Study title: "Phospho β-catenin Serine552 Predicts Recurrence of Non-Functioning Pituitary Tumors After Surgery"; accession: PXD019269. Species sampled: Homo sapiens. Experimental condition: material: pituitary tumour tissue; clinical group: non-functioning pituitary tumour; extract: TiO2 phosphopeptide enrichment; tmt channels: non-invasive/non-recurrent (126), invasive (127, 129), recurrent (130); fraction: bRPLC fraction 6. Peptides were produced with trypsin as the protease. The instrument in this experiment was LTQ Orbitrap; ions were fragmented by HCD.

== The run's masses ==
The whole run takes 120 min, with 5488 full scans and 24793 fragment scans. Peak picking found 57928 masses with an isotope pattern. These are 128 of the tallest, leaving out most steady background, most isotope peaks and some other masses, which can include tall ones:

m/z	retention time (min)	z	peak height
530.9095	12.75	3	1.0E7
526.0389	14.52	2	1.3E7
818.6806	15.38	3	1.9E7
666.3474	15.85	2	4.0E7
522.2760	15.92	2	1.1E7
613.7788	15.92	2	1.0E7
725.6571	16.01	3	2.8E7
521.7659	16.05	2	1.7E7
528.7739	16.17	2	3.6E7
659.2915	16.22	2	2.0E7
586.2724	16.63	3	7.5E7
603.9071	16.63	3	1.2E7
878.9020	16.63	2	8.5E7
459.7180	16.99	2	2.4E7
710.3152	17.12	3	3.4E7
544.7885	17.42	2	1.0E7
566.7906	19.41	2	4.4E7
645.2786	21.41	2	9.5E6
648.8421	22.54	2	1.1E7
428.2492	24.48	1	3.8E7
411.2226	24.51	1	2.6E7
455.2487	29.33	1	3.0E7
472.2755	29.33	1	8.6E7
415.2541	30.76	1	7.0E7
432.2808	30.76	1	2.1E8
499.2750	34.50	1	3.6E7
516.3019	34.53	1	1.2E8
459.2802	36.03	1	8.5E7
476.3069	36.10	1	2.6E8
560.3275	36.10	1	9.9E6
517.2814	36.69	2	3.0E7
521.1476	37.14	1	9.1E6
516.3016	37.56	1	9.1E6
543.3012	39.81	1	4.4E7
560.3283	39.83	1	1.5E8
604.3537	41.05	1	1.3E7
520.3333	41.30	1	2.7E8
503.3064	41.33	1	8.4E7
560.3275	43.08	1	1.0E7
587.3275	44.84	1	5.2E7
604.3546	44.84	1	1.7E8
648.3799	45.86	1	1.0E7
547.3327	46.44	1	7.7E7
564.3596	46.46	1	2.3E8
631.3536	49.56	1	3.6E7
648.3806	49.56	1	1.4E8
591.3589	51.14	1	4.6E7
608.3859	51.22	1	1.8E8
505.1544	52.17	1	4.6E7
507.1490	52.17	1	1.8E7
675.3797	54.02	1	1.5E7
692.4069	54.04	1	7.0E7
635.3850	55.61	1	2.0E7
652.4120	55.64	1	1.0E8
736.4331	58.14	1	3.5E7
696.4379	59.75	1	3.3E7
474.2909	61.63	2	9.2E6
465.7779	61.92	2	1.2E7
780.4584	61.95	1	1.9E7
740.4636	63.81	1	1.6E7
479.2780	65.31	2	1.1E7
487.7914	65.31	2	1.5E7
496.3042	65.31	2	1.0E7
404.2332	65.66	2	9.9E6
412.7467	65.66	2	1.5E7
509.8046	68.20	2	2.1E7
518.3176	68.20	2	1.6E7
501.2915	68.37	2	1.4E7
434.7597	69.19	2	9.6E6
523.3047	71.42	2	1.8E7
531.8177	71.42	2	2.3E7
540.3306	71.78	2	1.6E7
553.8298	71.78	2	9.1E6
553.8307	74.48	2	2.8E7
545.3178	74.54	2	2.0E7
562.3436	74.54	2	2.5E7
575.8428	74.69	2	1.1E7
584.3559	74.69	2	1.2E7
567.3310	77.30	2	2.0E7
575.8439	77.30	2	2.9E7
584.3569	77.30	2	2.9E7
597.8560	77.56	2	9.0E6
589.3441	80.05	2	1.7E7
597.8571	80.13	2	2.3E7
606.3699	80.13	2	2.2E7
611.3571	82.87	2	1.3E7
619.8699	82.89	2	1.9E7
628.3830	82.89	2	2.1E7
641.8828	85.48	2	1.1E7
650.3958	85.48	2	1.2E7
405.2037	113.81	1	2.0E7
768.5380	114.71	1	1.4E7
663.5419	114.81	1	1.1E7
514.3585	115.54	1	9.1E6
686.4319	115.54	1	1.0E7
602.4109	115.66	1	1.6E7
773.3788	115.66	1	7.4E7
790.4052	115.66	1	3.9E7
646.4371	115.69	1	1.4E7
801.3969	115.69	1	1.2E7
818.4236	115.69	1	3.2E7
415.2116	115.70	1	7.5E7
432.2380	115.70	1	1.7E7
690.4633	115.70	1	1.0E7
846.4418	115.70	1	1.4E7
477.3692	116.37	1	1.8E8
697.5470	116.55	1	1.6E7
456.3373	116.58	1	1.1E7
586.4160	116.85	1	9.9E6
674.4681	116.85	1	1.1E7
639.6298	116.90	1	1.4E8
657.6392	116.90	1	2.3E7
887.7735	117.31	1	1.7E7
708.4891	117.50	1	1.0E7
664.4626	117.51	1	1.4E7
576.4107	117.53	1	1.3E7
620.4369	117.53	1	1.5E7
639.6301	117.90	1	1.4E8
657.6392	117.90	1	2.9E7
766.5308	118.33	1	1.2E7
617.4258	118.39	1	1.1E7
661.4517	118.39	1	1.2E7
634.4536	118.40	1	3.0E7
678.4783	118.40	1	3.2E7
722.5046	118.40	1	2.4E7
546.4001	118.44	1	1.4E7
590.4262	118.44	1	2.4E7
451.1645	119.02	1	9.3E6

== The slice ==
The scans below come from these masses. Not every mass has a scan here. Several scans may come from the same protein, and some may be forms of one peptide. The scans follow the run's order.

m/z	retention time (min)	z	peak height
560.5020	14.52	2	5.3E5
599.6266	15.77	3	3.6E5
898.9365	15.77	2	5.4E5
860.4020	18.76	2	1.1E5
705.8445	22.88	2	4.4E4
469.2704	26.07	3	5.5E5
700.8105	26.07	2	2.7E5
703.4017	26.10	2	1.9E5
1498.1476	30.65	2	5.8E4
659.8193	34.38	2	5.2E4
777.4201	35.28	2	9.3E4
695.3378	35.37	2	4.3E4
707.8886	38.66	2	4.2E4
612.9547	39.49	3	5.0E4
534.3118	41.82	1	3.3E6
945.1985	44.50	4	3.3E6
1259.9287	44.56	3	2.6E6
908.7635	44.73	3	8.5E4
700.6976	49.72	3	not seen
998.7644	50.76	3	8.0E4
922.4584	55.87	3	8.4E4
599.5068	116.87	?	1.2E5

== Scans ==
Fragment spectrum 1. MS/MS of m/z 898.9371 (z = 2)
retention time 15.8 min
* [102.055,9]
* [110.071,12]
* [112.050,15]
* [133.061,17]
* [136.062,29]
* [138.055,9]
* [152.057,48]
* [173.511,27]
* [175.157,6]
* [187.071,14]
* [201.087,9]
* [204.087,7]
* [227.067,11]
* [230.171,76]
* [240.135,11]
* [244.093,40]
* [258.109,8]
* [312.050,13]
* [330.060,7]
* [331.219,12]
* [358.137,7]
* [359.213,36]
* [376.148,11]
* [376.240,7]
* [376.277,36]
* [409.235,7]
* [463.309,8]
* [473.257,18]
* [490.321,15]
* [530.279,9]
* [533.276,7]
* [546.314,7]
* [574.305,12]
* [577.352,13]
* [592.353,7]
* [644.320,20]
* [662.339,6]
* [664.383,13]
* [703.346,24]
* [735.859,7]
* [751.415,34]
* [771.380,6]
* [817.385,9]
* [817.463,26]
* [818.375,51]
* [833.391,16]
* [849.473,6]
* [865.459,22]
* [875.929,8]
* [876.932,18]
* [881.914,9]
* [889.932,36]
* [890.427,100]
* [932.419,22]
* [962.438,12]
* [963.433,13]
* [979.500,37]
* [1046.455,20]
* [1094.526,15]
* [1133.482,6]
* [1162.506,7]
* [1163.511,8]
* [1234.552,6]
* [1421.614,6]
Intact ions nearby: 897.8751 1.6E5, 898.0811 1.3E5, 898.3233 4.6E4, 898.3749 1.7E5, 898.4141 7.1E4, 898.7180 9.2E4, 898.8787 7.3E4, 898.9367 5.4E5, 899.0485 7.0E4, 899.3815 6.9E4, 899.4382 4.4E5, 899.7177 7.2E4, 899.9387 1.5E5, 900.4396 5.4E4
Rank 1: (+229.16)-ENTEN(+0.98)NNSSSNK(+229.16)
Conf.: 95%
From: Homeobox protein SIX1 (SIX1, Q15475)
Fragment annotation:
102.055  E immonium
230.171  whole tag
331.219  a1
359.213  b1
376.148  int(NSSS)
376.277  y1
473.257  b2
490.321  y2
546.314  a3
574.305  b3
577.352  y3
664.383  y4
703.346  b4
751.415  y5
818.375  b5
865.459  y6
889.932  precursor-H2O 2+
890.427  precursor-NH3 2+
932.419  b6
979.500  y7
1046.455  b7
1094.526  y8
1133.482  b8

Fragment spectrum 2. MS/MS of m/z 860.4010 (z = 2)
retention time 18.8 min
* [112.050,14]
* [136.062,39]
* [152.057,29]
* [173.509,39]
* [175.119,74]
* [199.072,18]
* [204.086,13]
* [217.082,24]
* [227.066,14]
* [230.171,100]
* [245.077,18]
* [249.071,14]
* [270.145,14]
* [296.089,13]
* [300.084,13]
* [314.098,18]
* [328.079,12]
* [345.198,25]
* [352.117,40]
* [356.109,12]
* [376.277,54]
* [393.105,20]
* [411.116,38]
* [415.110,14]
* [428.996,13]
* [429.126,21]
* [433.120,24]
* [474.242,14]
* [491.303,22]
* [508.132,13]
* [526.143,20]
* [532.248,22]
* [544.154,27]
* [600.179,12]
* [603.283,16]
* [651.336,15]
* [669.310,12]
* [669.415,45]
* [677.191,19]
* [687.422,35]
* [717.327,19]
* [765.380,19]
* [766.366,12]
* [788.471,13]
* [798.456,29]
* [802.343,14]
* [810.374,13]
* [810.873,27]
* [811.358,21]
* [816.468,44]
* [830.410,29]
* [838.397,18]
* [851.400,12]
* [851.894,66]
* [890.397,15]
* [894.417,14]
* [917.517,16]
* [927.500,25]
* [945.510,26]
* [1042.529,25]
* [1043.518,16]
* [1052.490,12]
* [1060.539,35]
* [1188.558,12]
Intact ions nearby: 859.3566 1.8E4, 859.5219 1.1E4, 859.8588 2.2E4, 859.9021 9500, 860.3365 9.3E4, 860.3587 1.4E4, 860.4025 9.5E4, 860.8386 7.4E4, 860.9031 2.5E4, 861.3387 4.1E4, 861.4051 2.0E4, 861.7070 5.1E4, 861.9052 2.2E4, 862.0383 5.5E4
Rank 1: (+229.16)-DEENLTQENQDR
Conf.: 99%
From: Alpha-1-antichymotrypsin (SERPINA3, P01011)
Fragment annotation:
175.119  y1
230.171  whole tag
345.198  b1
474.242  b2
532.248  y4
603.283  b3
717.327  b4
830.410  b5
851.400  precursor-H2O 2+
851.894  precursor-NH3 2+
890.397  y7
1188.558  b8

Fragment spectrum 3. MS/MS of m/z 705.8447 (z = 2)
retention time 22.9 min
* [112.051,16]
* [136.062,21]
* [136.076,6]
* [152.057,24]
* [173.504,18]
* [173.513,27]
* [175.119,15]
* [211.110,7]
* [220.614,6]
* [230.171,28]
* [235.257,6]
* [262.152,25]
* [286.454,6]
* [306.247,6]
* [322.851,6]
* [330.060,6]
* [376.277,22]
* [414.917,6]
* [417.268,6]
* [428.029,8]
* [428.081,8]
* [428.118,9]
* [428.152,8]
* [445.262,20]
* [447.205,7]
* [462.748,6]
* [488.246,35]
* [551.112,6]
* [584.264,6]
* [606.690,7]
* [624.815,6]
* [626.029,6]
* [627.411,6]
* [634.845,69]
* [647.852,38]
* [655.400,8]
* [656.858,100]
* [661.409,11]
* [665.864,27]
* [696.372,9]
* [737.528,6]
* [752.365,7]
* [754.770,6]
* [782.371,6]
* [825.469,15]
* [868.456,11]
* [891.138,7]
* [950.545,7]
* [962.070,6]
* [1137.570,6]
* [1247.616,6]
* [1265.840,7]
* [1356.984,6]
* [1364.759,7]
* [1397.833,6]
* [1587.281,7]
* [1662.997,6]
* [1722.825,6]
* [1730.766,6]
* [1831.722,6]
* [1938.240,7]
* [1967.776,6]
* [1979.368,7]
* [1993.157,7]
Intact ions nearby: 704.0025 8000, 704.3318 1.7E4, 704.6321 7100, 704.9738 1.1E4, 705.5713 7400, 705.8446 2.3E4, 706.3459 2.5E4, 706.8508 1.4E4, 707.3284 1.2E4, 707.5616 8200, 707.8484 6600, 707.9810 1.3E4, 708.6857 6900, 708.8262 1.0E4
Rank 1: (+229.16)-SQPLTS(+79.97)PESR
Conf.: 90%
Other contenders: (+229.16)-SQPLT(+79.97)SPESR, 5%
Same sequence; the site is what is uncertain.
From: Utrophin (UTRN, P46939)
Fragment annotation for the first candidate:
175.119  y1
230.171  whole tag
262.152  y2
417.268  a2
445.262  b2
488.246  y4
655.400  b4
656.858  precursor-H3PO4 2+
825.469  b6-H3PO4
868.456  y8-H3PO4

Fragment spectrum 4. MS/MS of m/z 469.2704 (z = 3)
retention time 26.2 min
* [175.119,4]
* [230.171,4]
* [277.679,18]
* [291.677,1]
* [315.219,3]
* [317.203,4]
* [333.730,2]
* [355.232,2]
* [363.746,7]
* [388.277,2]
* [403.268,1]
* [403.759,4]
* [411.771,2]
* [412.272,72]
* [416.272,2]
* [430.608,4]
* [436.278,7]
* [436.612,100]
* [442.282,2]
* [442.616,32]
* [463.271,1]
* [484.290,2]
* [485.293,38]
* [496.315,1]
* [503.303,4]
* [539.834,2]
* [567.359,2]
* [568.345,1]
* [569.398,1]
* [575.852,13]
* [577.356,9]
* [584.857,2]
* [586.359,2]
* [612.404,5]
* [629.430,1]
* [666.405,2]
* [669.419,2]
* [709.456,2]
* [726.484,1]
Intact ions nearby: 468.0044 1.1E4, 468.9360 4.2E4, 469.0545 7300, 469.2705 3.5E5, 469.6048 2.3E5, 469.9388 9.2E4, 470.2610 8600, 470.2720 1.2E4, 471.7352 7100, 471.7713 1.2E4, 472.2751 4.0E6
Rank 1: (+229.16)-SVS(+79.97)PPPK(+229.16)R
Conf.: 99%
From: Serine/arginine-rich splicing factor 6 (SRSF6, Q13247)
Fragment annotation:
175.119  y1
230.171  whole tag
315.219  y3 2+
317.203  b1
355.232  y4-NH3 2+
363.746  y4 2+
388.277  a2
403.759  y5-NH3 2+
412.272  y5 2+
416.272  b2
436.612  precursor-H3PO4 3+
463.271  precursor-H2O 3+
485.293  b3-H3PO4
496.315  y7-H3PO4 2+
567.359  b7-H3PO4 2+
612.404  y3-NH3
629.430  y3
709.456  y4-NH3
726.484  y4

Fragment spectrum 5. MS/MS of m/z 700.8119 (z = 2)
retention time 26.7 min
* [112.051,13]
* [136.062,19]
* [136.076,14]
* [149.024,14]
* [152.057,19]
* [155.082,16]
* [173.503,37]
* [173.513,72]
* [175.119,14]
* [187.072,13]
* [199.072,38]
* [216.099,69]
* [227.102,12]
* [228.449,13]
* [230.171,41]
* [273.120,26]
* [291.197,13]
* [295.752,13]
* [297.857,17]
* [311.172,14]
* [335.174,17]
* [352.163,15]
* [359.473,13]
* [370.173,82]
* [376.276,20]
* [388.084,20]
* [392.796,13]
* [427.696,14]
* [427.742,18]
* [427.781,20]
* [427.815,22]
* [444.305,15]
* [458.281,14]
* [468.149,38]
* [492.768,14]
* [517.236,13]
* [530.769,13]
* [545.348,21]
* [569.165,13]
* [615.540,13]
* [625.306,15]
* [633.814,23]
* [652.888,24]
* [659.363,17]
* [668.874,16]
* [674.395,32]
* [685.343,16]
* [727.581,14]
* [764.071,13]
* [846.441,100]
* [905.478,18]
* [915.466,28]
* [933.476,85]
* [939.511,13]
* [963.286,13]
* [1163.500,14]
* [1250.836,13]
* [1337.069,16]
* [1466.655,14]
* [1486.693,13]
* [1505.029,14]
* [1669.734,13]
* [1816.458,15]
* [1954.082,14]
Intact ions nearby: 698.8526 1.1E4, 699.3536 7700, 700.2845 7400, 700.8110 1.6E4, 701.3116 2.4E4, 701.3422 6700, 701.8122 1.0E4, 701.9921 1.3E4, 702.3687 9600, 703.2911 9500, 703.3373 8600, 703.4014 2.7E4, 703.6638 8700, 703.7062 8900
Rank 1: (+229.16)-TLTEGDSPGS(+79.97)Q
Conf.: 99%
From: Transmembrane ascorbate-dependent reductase CYB561 (CYB561, P49447)
Fragment annotation:
216.099  y2-H3PO4
230.171  whole tag
273.120  y3-H3PO4
370.173  y4-H3PO4
444.305  b2
468.149  y4
545.348  b3
674.395  b4
846.441  b6
905.478  a7
915.466  b7-H2O
933.476  b7

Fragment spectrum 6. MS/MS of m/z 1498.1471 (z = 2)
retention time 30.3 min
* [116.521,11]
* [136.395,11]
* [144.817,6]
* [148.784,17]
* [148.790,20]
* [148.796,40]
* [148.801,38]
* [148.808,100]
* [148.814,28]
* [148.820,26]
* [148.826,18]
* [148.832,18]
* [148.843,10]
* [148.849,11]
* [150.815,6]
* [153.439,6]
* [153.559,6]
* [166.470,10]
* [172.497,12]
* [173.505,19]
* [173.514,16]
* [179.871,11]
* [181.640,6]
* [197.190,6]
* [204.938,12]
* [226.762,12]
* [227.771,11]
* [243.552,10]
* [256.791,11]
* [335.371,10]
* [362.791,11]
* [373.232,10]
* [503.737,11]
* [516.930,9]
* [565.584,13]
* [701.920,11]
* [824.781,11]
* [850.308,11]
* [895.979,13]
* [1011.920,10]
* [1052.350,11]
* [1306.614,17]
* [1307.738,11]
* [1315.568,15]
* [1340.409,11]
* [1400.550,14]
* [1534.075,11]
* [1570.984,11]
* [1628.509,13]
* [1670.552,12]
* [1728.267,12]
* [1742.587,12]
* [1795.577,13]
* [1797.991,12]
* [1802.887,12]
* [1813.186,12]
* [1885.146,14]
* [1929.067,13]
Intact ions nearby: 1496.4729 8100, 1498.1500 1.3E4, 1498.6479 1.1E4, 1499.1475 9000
Rank 1: unassigned

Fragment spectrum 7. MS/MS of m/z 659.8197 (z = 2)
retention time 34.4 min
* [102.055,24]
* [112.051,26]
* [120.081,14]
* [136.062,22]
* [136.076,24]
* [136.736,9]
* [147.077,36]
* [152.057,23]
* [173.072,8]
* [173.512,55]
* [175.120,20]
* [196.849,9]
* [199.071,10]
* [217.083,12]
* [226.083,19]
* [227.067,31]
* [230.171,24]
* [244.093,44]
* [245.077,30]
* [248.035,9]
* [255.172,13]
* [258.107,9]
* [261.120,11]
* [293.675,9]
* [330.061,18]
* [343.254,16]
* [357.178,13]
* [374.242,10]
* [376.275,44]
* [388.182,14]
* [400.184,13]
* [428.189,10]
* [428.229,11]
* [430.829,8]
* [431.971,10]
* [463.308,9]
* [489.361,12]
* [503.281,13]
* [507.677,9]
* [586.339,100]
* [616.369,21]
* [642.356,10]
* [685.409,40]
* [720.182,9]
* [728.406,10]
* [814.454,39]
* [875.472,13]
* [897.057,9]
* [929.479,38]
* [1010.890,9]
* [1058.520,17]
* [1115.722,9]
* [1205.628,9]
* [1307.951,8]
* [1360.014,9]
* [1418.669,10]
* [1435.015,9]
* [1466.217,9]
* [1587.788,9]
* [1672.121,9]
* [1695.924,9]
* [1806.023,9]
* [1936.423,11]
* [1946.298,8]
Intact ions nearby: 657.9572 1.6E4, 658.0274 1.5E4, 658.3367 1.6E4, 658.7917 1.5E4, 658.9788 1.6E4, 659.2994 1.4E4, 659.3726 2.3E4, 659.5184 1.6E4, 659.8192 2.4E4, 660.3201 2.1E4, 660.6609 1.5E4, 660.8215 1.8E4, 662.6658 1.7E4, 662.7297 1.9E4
Rank 1: (+229.16)-LQDVEDENQ
Conf.: 99%
From: 14-3-3 protein epsilon (YWHAE, P62258)
Fragment annotation:
102.055  E immonium
147.077  y1
230.171  whole tag
244.093  y2-NH3
261.120  y2
343.254  b1
586.339  b3
685.409  b4
814.454  b5
929.479  b6
1058.520  b7

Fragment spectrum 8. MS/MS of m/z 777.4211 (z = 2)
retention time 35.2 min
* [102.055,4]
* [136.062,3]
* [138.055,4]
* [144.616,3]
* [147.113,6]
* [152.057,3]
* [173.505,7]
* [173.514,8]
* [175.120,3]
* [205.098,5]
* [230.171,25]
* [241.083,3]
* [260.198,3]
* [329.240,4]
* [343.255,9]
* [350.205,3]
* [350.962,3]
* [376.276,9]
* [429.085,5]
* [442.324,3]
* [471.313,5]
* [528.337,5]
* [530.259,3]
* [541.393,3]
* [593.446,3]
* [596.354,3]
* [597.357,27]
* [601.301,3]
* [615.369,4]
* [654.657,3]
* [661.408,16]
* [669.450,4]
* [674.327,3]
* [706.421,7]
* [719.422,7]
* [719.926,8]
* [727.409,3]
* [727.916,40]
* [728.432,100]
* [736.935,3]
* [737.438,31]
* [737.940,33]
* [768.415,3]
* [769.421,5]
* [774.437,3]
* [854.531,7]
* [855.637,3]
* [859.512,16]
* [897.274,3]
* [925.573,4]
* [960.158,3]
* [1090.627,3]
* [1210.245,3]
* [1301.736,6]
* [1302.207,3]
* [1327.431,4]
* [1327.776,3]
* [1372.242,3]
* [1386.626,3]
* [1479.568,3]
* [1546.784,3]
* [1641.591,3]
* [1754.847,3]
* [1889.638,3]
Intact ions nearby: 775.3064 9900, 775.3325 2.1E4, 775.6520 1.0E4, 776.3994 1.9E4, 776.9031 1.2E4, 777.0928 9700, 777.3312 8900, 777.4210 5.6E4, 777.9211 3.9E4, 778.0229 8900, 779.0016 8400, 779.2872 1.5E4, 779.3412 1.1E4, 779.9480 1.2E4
Rank 1: (+229.16)-LQGS(+79.97)PTPTSK(+229.16)
Conf.: 98%
From: Caskin-1 (CASKIN1, Q8WXD9)
Fragment annotation:
230.171  whole tag
343.255  b1
376.276  y1
471.313  b2
528.337  b3
597.357  b4-H3PO4
661.408  y4
728.432  precursor-H3PO4 2+
768.415  precursor-H2O 2+
859.512  y6

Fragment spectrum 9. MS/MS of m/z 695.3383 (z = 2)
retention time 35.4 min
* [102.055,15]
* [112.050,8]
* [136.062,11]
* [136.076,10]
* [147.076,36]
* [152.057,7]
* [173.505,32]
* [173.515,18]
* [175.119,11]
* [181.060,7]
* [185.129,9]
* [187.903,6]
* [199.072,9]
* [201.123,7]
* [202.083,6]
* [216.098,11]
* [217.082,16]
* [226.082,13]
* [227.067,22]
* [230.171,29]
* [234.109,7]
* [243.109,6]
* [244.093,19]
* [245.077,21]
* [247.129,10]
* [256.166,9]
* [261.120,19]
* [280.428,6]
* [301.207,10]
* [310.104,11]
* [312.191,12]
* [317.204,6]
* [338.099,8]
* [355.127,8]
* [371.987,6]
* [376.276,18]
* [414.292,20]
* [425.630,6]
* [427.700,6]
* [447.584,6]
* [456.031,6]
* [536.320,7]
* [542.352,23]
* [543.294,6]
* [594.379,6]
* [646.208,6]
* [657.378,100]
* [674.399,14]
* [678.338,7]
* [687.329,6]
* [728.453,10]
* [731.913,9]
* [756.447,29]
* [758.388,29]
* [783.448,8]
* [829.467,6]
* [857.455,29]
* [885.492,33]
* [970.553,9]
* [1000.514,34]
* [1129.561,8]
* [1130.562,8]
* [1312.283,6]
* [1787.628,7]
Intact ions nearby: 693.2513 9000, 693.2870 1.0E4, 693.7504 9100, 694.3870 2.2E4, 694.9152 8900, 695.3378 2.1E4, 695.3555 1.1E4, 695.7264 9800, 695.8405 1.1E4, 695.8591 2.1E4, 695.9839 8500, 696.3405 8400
Relative to scan 7, this peptide measures about 71.04 Da heavier. Shared peaks include scan 7's y1 and y2. Moved by the same mass: that scan's b1 to 414.292 (b2 here), b3 to 657.378 (b4 here), b4 to 756.447 (b5 here), b5 to 885.492 (b6 here), b6 to 1000.514 (b7 here).
Rank 1: (+229.16)-ALQDVEDENQ
Conf.: 99%
From: 14-3-3 protein epsilon (YWHAE, P62258)
Fragment annotation:
102.055  E immonium
147.076  y1
230.171  whole tag
243.109  y2-H2O
244.093  y2-NH3
261.120  y2
301.207  b1
414.292  b2
542.352  b3
657.378  b4
728.453  a5
756.447  b5
885.492  b6
1000.514  b7
1129.561  b8
1130.562  b8 iso1

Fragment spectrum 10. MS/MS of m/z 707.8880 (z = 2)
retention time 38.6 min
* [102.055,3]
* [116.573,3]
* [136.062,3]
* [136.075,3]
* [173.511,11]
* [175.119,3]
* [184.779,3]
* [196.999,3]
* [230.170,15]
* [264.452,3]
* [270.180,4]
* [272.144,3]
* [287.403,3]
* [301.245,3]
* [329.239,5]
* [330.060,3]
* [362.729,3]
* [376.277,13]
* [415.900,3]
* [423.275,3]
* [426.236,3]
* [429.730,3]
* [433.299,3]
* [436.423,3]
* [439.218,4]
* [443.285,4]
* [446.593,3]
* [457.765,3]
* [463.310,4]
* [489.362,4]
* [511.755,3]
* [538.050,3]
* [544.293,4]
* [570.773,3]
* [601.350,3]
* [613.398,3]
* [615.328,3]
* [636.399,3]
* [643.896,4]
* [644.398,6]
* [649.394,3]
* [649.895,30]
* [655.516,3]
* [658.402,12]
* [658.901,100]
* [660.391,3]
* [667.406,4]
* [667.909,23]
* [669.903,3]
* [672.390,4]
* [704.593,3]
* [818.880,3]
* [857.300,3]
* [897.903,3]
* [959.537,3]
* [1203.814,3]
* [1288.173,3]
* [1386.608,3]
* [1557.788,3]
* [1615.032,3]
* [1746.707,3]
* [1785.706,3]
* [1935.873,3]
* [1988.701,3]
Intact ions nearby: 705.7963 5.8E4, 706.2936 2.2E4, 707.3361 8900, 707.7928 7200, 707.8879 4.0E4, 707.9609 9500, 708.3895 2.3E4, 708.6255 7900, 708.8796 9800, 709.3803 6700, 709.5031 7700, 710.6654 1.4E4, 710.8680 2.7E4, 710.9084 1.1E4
Rank 1: (+229.16)-VNASAS(+79.97)SLK(+229.16)
Conf.: 50%
Other contenders: (+229.16)-VNASASS(+79.97)LK(+229.16), 45%
Same sequence; the site is what is uncertain.
From: Fascin (FSCN1, Q16658)
Fragment annotation for the first candidate:
230.170  whole tag
301.245  a1
329.239  b1
376.277  y1
443.285  b2
489.362  y2
601.350  b4
644.398  a5
658.901  precursor-H3PO4 2+
672.390  b5

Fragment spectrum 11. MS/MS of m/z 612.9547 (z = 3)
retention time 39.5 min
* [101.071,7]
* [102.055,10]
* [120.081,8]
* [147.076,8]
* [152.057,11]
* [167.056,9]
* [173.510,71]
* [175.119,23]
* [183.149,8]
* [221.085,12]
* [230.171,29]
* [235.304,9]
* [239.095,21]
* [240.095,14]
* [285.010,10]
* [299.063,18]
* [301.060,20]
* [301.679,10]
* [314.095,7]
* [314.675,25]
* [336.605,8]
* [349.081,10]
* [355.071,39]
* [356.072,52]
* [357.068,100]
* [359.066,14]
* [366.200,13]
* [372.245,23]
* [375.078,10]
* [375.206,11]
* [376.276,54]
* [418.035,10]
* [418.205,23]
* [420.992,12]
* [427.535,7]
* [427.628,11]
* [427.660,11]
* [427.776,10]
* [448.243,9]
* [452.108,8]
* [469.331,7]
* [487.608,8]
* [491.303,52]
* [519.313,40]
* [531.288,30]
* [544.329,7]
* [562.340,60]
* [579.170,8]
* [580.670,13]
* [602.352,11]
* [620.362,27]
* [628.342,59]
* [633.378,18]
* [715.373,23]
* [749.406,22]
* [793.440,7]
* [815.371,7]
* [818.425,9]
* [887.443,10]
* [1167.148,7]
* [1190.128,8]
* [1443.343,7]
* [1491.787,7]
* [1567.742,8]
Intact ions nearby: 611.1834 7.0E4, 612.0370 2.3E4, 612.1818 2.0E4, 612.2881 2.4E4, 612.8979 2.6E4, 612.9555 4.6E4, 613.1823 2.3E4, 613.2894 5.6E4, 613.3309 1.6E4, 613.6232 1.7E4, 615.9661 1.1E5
Rank 1: (+229.16)-RYAES(+79.97)GDAFDIQR
Conf.: 30%
Other contenders: something unlisted, 70%
From: Thromboxane-A synthase (TBXAS1, P24557), if the peptide is right
Fragment annotation:
101.071  Q immonium
102.055  E immonium
120.081  F immonium
175.119  y1
301.679  b3-H2O 2+
366.200  b4-H2O 2+
375.206  b4 2+
531.288  y4
602.352  b3-H2O
620.362  b3
749.406  b4
818.425  b5-H3PO4

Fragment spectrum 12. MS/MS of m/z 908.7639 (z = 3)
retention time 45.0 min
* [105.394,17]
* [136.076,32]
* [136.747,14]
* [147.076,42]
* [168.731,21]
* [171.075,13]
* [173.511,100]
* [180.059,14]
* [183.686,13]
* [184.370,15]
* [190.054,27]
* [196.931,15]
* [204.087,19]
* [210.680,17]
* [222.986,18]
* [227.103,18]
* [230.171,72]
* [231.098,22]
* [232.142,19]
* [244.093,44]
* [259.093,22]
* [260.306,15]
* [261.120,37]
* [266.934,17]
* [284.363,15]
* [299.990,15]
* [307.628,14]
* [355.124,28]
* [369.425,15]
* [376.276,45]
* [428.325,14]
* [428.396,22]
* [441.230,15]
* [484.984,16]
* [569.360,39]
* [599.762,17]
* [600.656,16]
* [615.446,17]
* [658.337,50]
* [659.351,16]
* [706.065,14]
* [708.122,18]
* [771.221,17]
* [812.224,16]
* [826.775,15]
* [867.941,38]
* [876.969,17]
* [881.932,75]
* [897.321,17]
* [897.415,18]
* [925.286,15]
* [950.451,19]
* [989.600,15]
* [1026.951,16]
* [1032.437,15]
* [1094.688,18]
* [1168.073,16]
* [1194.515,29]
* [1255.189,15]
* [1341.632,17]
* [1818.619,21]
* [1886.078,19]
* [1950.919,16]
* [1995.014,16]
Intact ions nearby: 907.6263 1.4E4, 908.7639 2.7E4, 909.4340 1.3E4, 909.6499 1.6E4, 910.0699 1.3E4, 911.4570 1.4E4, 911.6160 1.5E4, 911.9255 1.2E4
Rank 1: (+229.16)-EANNYEEDPNK(+229.16)PTSWTENQ
Conf.: 90%
From: Secretogranin-3 (SCG3, Q8WXD2)
Fragment annotation:
136.076  Y immonium
147.076  y1
230.171  whole tag
244.093  y2-NH3
261.120  y2
569.360  int(PNK(+229.16))
658.337  b4
881.932  b11 2+
950.451  b6
1168.073  b16 2+
1194.515  b8

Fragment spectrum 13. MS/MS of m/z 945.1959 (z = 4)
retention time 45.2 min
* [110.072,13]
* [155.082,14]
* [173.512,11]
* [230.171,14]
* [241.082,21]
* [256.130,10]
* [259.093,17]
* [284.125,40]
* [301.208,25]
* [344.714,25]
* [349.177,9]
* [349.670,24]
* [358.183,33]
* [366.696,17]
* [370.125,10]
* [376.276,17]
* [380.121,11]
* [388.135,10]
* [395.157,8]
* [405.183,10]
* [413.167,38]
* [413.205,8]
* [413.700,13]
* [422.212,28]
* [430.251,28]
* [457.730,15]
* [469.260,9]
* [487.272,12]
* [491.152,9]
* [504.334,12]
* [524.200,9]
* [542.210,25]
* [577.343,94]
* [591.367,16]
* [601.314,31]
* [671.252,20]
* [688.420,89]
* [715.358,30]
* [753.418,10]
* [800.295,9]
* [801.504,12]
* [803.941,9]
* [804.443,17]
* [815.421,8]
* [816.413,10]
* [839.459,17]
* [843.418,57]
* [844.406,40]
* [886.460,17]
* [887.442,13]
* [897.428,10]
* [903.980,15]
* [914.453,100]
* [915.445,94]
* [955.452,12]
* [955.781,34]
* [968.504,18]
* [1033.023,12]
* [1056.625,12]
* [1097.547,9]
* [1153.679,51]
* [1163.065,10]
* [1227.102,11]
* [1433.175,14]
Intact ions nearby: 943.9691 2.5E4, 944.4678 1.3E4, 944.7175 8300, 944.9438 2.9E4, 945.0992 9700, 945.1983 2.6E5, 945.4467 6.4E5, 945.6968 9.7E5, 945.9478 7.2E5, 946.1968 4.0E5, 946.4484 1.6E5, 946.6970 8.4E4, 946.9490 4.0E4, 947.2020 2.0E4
Rank 1: (+229.16)-AEGNNQAPGEEEEEEEEATNTHPPASLPSQK(+229.16)
Conf.: 99%
From: Chromogranin-A (CHGA, P10645)
Fragment annotation:
110.072  H immonium
155.082  int(PG)
230.171  whole tag
241.082  int(EE-H2O)
256.130  int(PAS)
259.093  int(EE)
284.125  int(PGE)
301.208  b1
344.714  y4 2+
370.125  int(EEE-H2O)
376.276  y1
388.135  int(EEE)
413.167  int(PGEE)
430.251  b2
469.260  b3-H2O
487.272  b3
504.334  y2
542.210  int(PGEEE)
577.343  y9 2+
591.367  y3
601.314  b4
671.252  int(PGEEEE)
688.420  y4
715.358  b5
753.418  y12 2+
801.504  y5
803.941  y13 2+
815.421  a6
839.459  y14 2+
843.418  b6
886.460  a7
897.428  b7-NH3
903.980  y15 2+
914.453  b7
955.452  y24 3+
955.781  y24 3+ iso1
968.504  y16 2+
1033.023  y17 2+
1056.625  y8
1097.547  y18 2+
1153.679  y9

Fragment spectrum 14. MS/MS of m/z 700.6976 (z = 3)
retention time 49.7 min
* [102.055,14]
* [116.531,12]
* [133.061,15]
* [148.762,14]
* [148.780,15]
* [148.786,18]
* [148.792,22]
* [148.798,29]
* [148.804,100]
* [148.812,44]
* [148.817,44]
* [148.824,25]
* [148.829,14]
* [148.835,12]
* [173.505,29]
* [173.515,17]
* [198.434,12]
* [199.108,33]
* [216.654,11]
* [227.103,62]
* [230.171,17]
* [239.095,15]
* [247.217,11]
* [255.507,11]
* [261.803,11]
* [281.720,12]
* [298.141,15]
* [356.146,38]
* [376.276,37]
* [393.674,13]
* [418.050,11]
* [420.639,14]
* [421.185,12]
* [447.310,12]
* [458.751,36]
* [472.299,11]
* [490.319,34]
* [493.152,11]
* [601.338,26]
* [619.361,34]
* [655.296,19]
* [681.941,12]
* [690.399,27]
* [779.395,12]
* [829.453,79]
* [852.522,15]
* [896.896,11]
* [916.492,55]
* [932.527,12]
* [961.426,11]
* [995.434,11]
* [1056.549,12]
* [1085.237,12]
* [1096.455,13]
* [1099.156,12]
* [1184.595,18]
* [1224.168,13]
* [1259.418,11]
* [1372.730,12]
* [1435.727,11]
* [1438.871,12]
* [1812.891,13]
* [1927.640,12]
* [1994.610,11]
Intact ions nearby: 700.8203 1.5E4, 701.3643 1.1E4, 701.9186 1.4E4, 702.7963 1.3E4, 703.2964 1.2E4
Rank 1: (+229.16)-Q(+0.98)LEVEPEEPEAENK(+229.16)
Conf.: 98%
From: Lon protease homolog, mitochondrial (LONP1, P36776)
Fragment annotation:
102.055  E immonium
230.171  whole tag
298.141  int(PEA)
356.146  int(EPE)
376.276  y1
458.751  y6 2+
472.299  b2
490.319  y2
601.338  b3
619.361  y3
690.399  y4
829.453  b5
916.492  y6
1184.595  b8

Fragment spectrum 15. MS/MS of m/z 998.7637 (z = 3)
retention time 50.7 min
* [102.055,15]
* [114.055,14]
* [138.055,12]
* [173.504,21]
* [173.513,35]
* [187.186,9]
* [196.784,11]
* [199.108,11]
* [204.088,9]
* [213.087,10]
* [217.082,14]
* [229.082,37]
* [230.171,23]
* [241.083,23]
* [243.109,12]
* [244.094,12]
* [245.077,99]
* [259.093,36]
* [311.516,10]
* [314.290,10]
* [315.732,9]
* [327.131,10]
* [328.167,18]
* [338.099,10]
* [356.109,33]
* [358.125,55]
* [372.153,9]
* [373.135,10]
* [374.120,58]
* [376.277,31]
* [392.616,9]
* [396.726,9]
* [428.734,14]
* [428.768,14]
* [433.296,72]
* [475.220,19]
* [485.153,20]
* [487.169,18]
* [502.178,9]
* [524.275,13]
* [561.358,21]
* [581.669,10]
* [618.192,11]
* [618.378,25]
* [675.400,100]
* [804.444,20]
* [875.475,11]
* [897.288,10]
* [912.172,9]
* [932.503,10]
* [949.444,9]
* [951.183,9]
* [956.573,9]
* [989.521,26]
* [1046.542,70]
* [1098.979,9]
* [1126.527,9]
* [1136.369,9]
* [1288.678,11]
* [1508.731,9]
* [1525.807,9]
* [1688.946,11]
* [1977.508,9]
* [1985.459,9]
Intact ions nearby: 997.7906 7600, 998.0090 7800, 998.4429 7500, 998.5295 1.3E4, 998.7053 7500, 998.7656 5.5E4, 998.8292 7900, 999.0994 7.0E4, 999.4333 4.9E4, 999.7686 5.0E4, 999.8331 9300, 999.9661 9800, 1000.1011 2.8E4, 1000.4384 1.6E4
Rank 1: (+42.01)-ADEEEDPTFEEENEEIGGGAEGGQGK(+229.16)
Conf.: 99%
From: Transcription initiation factor TFIID subunit 13 (TAF13, Q15543)
Fragment annotation:
102.055  E immonium
114.055  b1
199.108  int(PT)
213.087  int(DP)
217.082  int(DE-CO)
229.082  b2
230.171  whole tag
241.083  int(EE-H2O)
243.109  int(GGQ)
244.094  int(EN)
245.077  int(DE)
259.093  int(EE)
356.109  int(DEE-H2O)
358.125  b3
372.153  int(EGGQ)
373.135  int(EEN)
374.120  int(DEE)
376.277  y1
433.296  y2
475.220  int(PTFE)
487.169  b4
502.178  int(EEEN)
561.358  y3
618.378  y4
675.400  y5
804.444  y6
875.475  y7
932.503  y8
989.521  y9
1046.542  y10
1288.678  y12

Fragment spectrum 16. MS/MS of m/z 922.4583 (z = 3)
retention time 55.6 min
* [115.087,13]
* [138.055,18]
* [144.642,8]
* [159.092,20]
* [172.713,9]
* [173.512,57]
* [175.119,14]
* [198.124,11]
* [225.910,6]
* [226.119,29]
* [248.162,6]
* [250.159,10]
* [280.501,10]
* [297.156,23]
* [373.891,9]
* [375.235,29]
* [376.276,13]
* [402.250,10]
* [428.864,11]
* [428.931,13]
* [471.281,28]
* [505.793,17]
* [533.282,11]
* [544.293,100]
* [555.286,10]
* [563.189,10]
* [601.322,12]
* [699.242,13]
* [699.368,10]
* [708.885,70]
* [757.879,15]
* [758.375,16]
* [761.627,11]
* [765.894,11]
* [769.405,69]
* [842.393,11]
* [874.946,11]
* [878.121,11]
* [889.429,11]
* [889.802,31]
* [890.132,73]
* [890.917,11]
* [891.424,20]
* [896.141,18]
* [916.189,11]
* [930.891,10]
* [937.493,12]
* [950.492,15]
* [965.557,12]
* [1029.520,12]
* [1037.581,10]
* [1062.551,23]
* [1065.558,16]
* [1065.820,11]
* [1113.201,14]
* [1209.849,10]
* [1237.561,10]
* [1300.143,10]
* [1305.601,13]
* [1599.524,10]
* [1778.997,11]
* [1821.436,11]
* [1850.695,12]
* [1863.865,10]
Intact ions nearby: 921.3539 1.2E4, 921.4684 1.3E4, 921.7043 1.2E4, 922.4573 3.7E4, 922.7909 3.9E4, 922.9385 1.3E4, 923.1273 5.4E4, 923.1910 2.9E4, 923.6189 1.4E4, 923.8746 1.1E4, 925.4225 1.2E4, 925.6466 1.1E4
Rank 1: (+229.16)-QADPQPQAWPPPDS(+79.97)PVRVDTVR
Conf.: 90%
From: KN motif and ankyrin repeat domain-containing protein 2 (KANK2, Q63ZY3)
Fragment annotation:
159.092  W immonium
175.119  y1
297.156  int(PQA)
375.235  y3
471.281  y8 2+
505.793  y9-H3PO4 2+
544.293  b3
708.885  y13-H3PO4 2+
757.879  y13 2+
758.375  y13 2+ iso1
769.405  b5
842.393  y14-NH3 2+
889.802  precursor-H3PO4 3+
890.132  precursor-H3PO4 3+ iso1
1062.551  y19-H3PO4 2+
1065.558  b8

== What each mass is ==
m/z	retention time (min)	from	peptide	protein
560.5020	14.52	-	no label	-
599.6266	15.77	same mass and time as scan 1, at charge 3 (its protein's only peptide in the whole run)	(+229.16)-ENTEN(+0.98)NNSSSNK(+229.16)	SIX1 (rests on one peptide)
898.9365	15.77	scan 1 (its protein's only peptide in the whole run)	(+229.16)-ENTEN(+0.98)NNSSSNK(+229.16)	SIX1 (rests on one peptide)
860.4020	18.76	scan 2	(+229.16)-DEENLTQENQDR	SERPINA3
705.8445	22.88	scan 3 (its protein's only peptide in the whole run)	(+229.16)-SQPLTS(+79.97)PESR (site uncertain)	UTRN (rests on one peptide)
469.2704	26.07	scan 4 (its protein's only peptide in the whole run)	(+229.16)-SVS(+79.97)PPPK(+229.16)R	SRSF6 (rests on one peptide)
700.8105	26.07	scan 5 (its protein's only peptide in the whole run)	(+229.16)-TLTEGDSPGS(+79.97)Q	CYB561 (rests on one peptide)
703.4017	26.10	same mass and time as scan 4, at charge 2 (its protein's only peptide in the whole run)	(+229.16)-SVS(+79.97)PPPK(+229.16)R	SRSF6 (rests on one peptide)
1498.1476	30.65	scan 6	no label	-
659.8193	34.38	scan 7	(+229.16)-LQDVEDENQ	YWHAE
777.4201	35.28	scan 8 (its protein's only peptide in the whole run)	(+229.16)-LQGS(+79.97)PTPTSK(+229.16)	CASKIN1 (rests on one peptide)
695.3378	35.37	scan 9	(+229.16)-ALQDVEDENQ	YWHAE
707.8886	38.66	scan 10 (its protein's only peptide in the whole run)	(+229.16)-VNASAS(+79.97)SLK(+229.16) (site uncertain)	FSCN1 (rests on one peptide)
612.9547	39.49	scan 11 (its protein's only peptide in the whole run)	(+229.16)-RYAES(+79.97)GDAFDIQR (only a guess)	TBXAS1, if the peptide is right (rests on one peptide)
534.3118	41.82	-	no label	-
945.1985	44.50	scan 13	(+229.16)-AEGNNQAPGEEEEEEEEATNTHPPASLPSQK(+229.16)	CHGA
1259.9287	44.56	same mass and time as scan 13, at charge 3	(+229.16)-AEGNNQAPGEEEEEEEEATNTHPPASLPSQK(+229.16)	CHGA
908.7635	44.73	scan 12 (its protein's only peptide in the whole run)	(+229.16)-EANNYEEDPNK(+229.16)PTSWTENQ	SCG3 (rests on one peptide)
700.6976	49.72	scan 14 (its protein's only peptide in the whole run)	(+229.16)-Q(+0.98)LEVEPEEPEAENK(+229.16)	LONP1 (rests on one peptide)
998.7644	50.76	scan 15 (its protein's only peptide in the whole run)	(+42.01)-ADEEEDPTFEEENEEIGGGAEGGQGK(+229.16)	TAF13 (rests on one peptide)
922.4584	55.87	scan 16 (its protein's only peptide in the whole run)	(+229.16)-QADPQPQAWPPPDS(+79.97)PVRVDTVR	KANK2 (rests on one peptide)
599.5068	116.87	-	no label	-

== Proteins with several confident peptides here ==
- Scans 7 and 9: 2 peptides of 14-3-3 protein epsilon (YWHAE, P62258). These scans cover residues 246-255 of its 255 residues.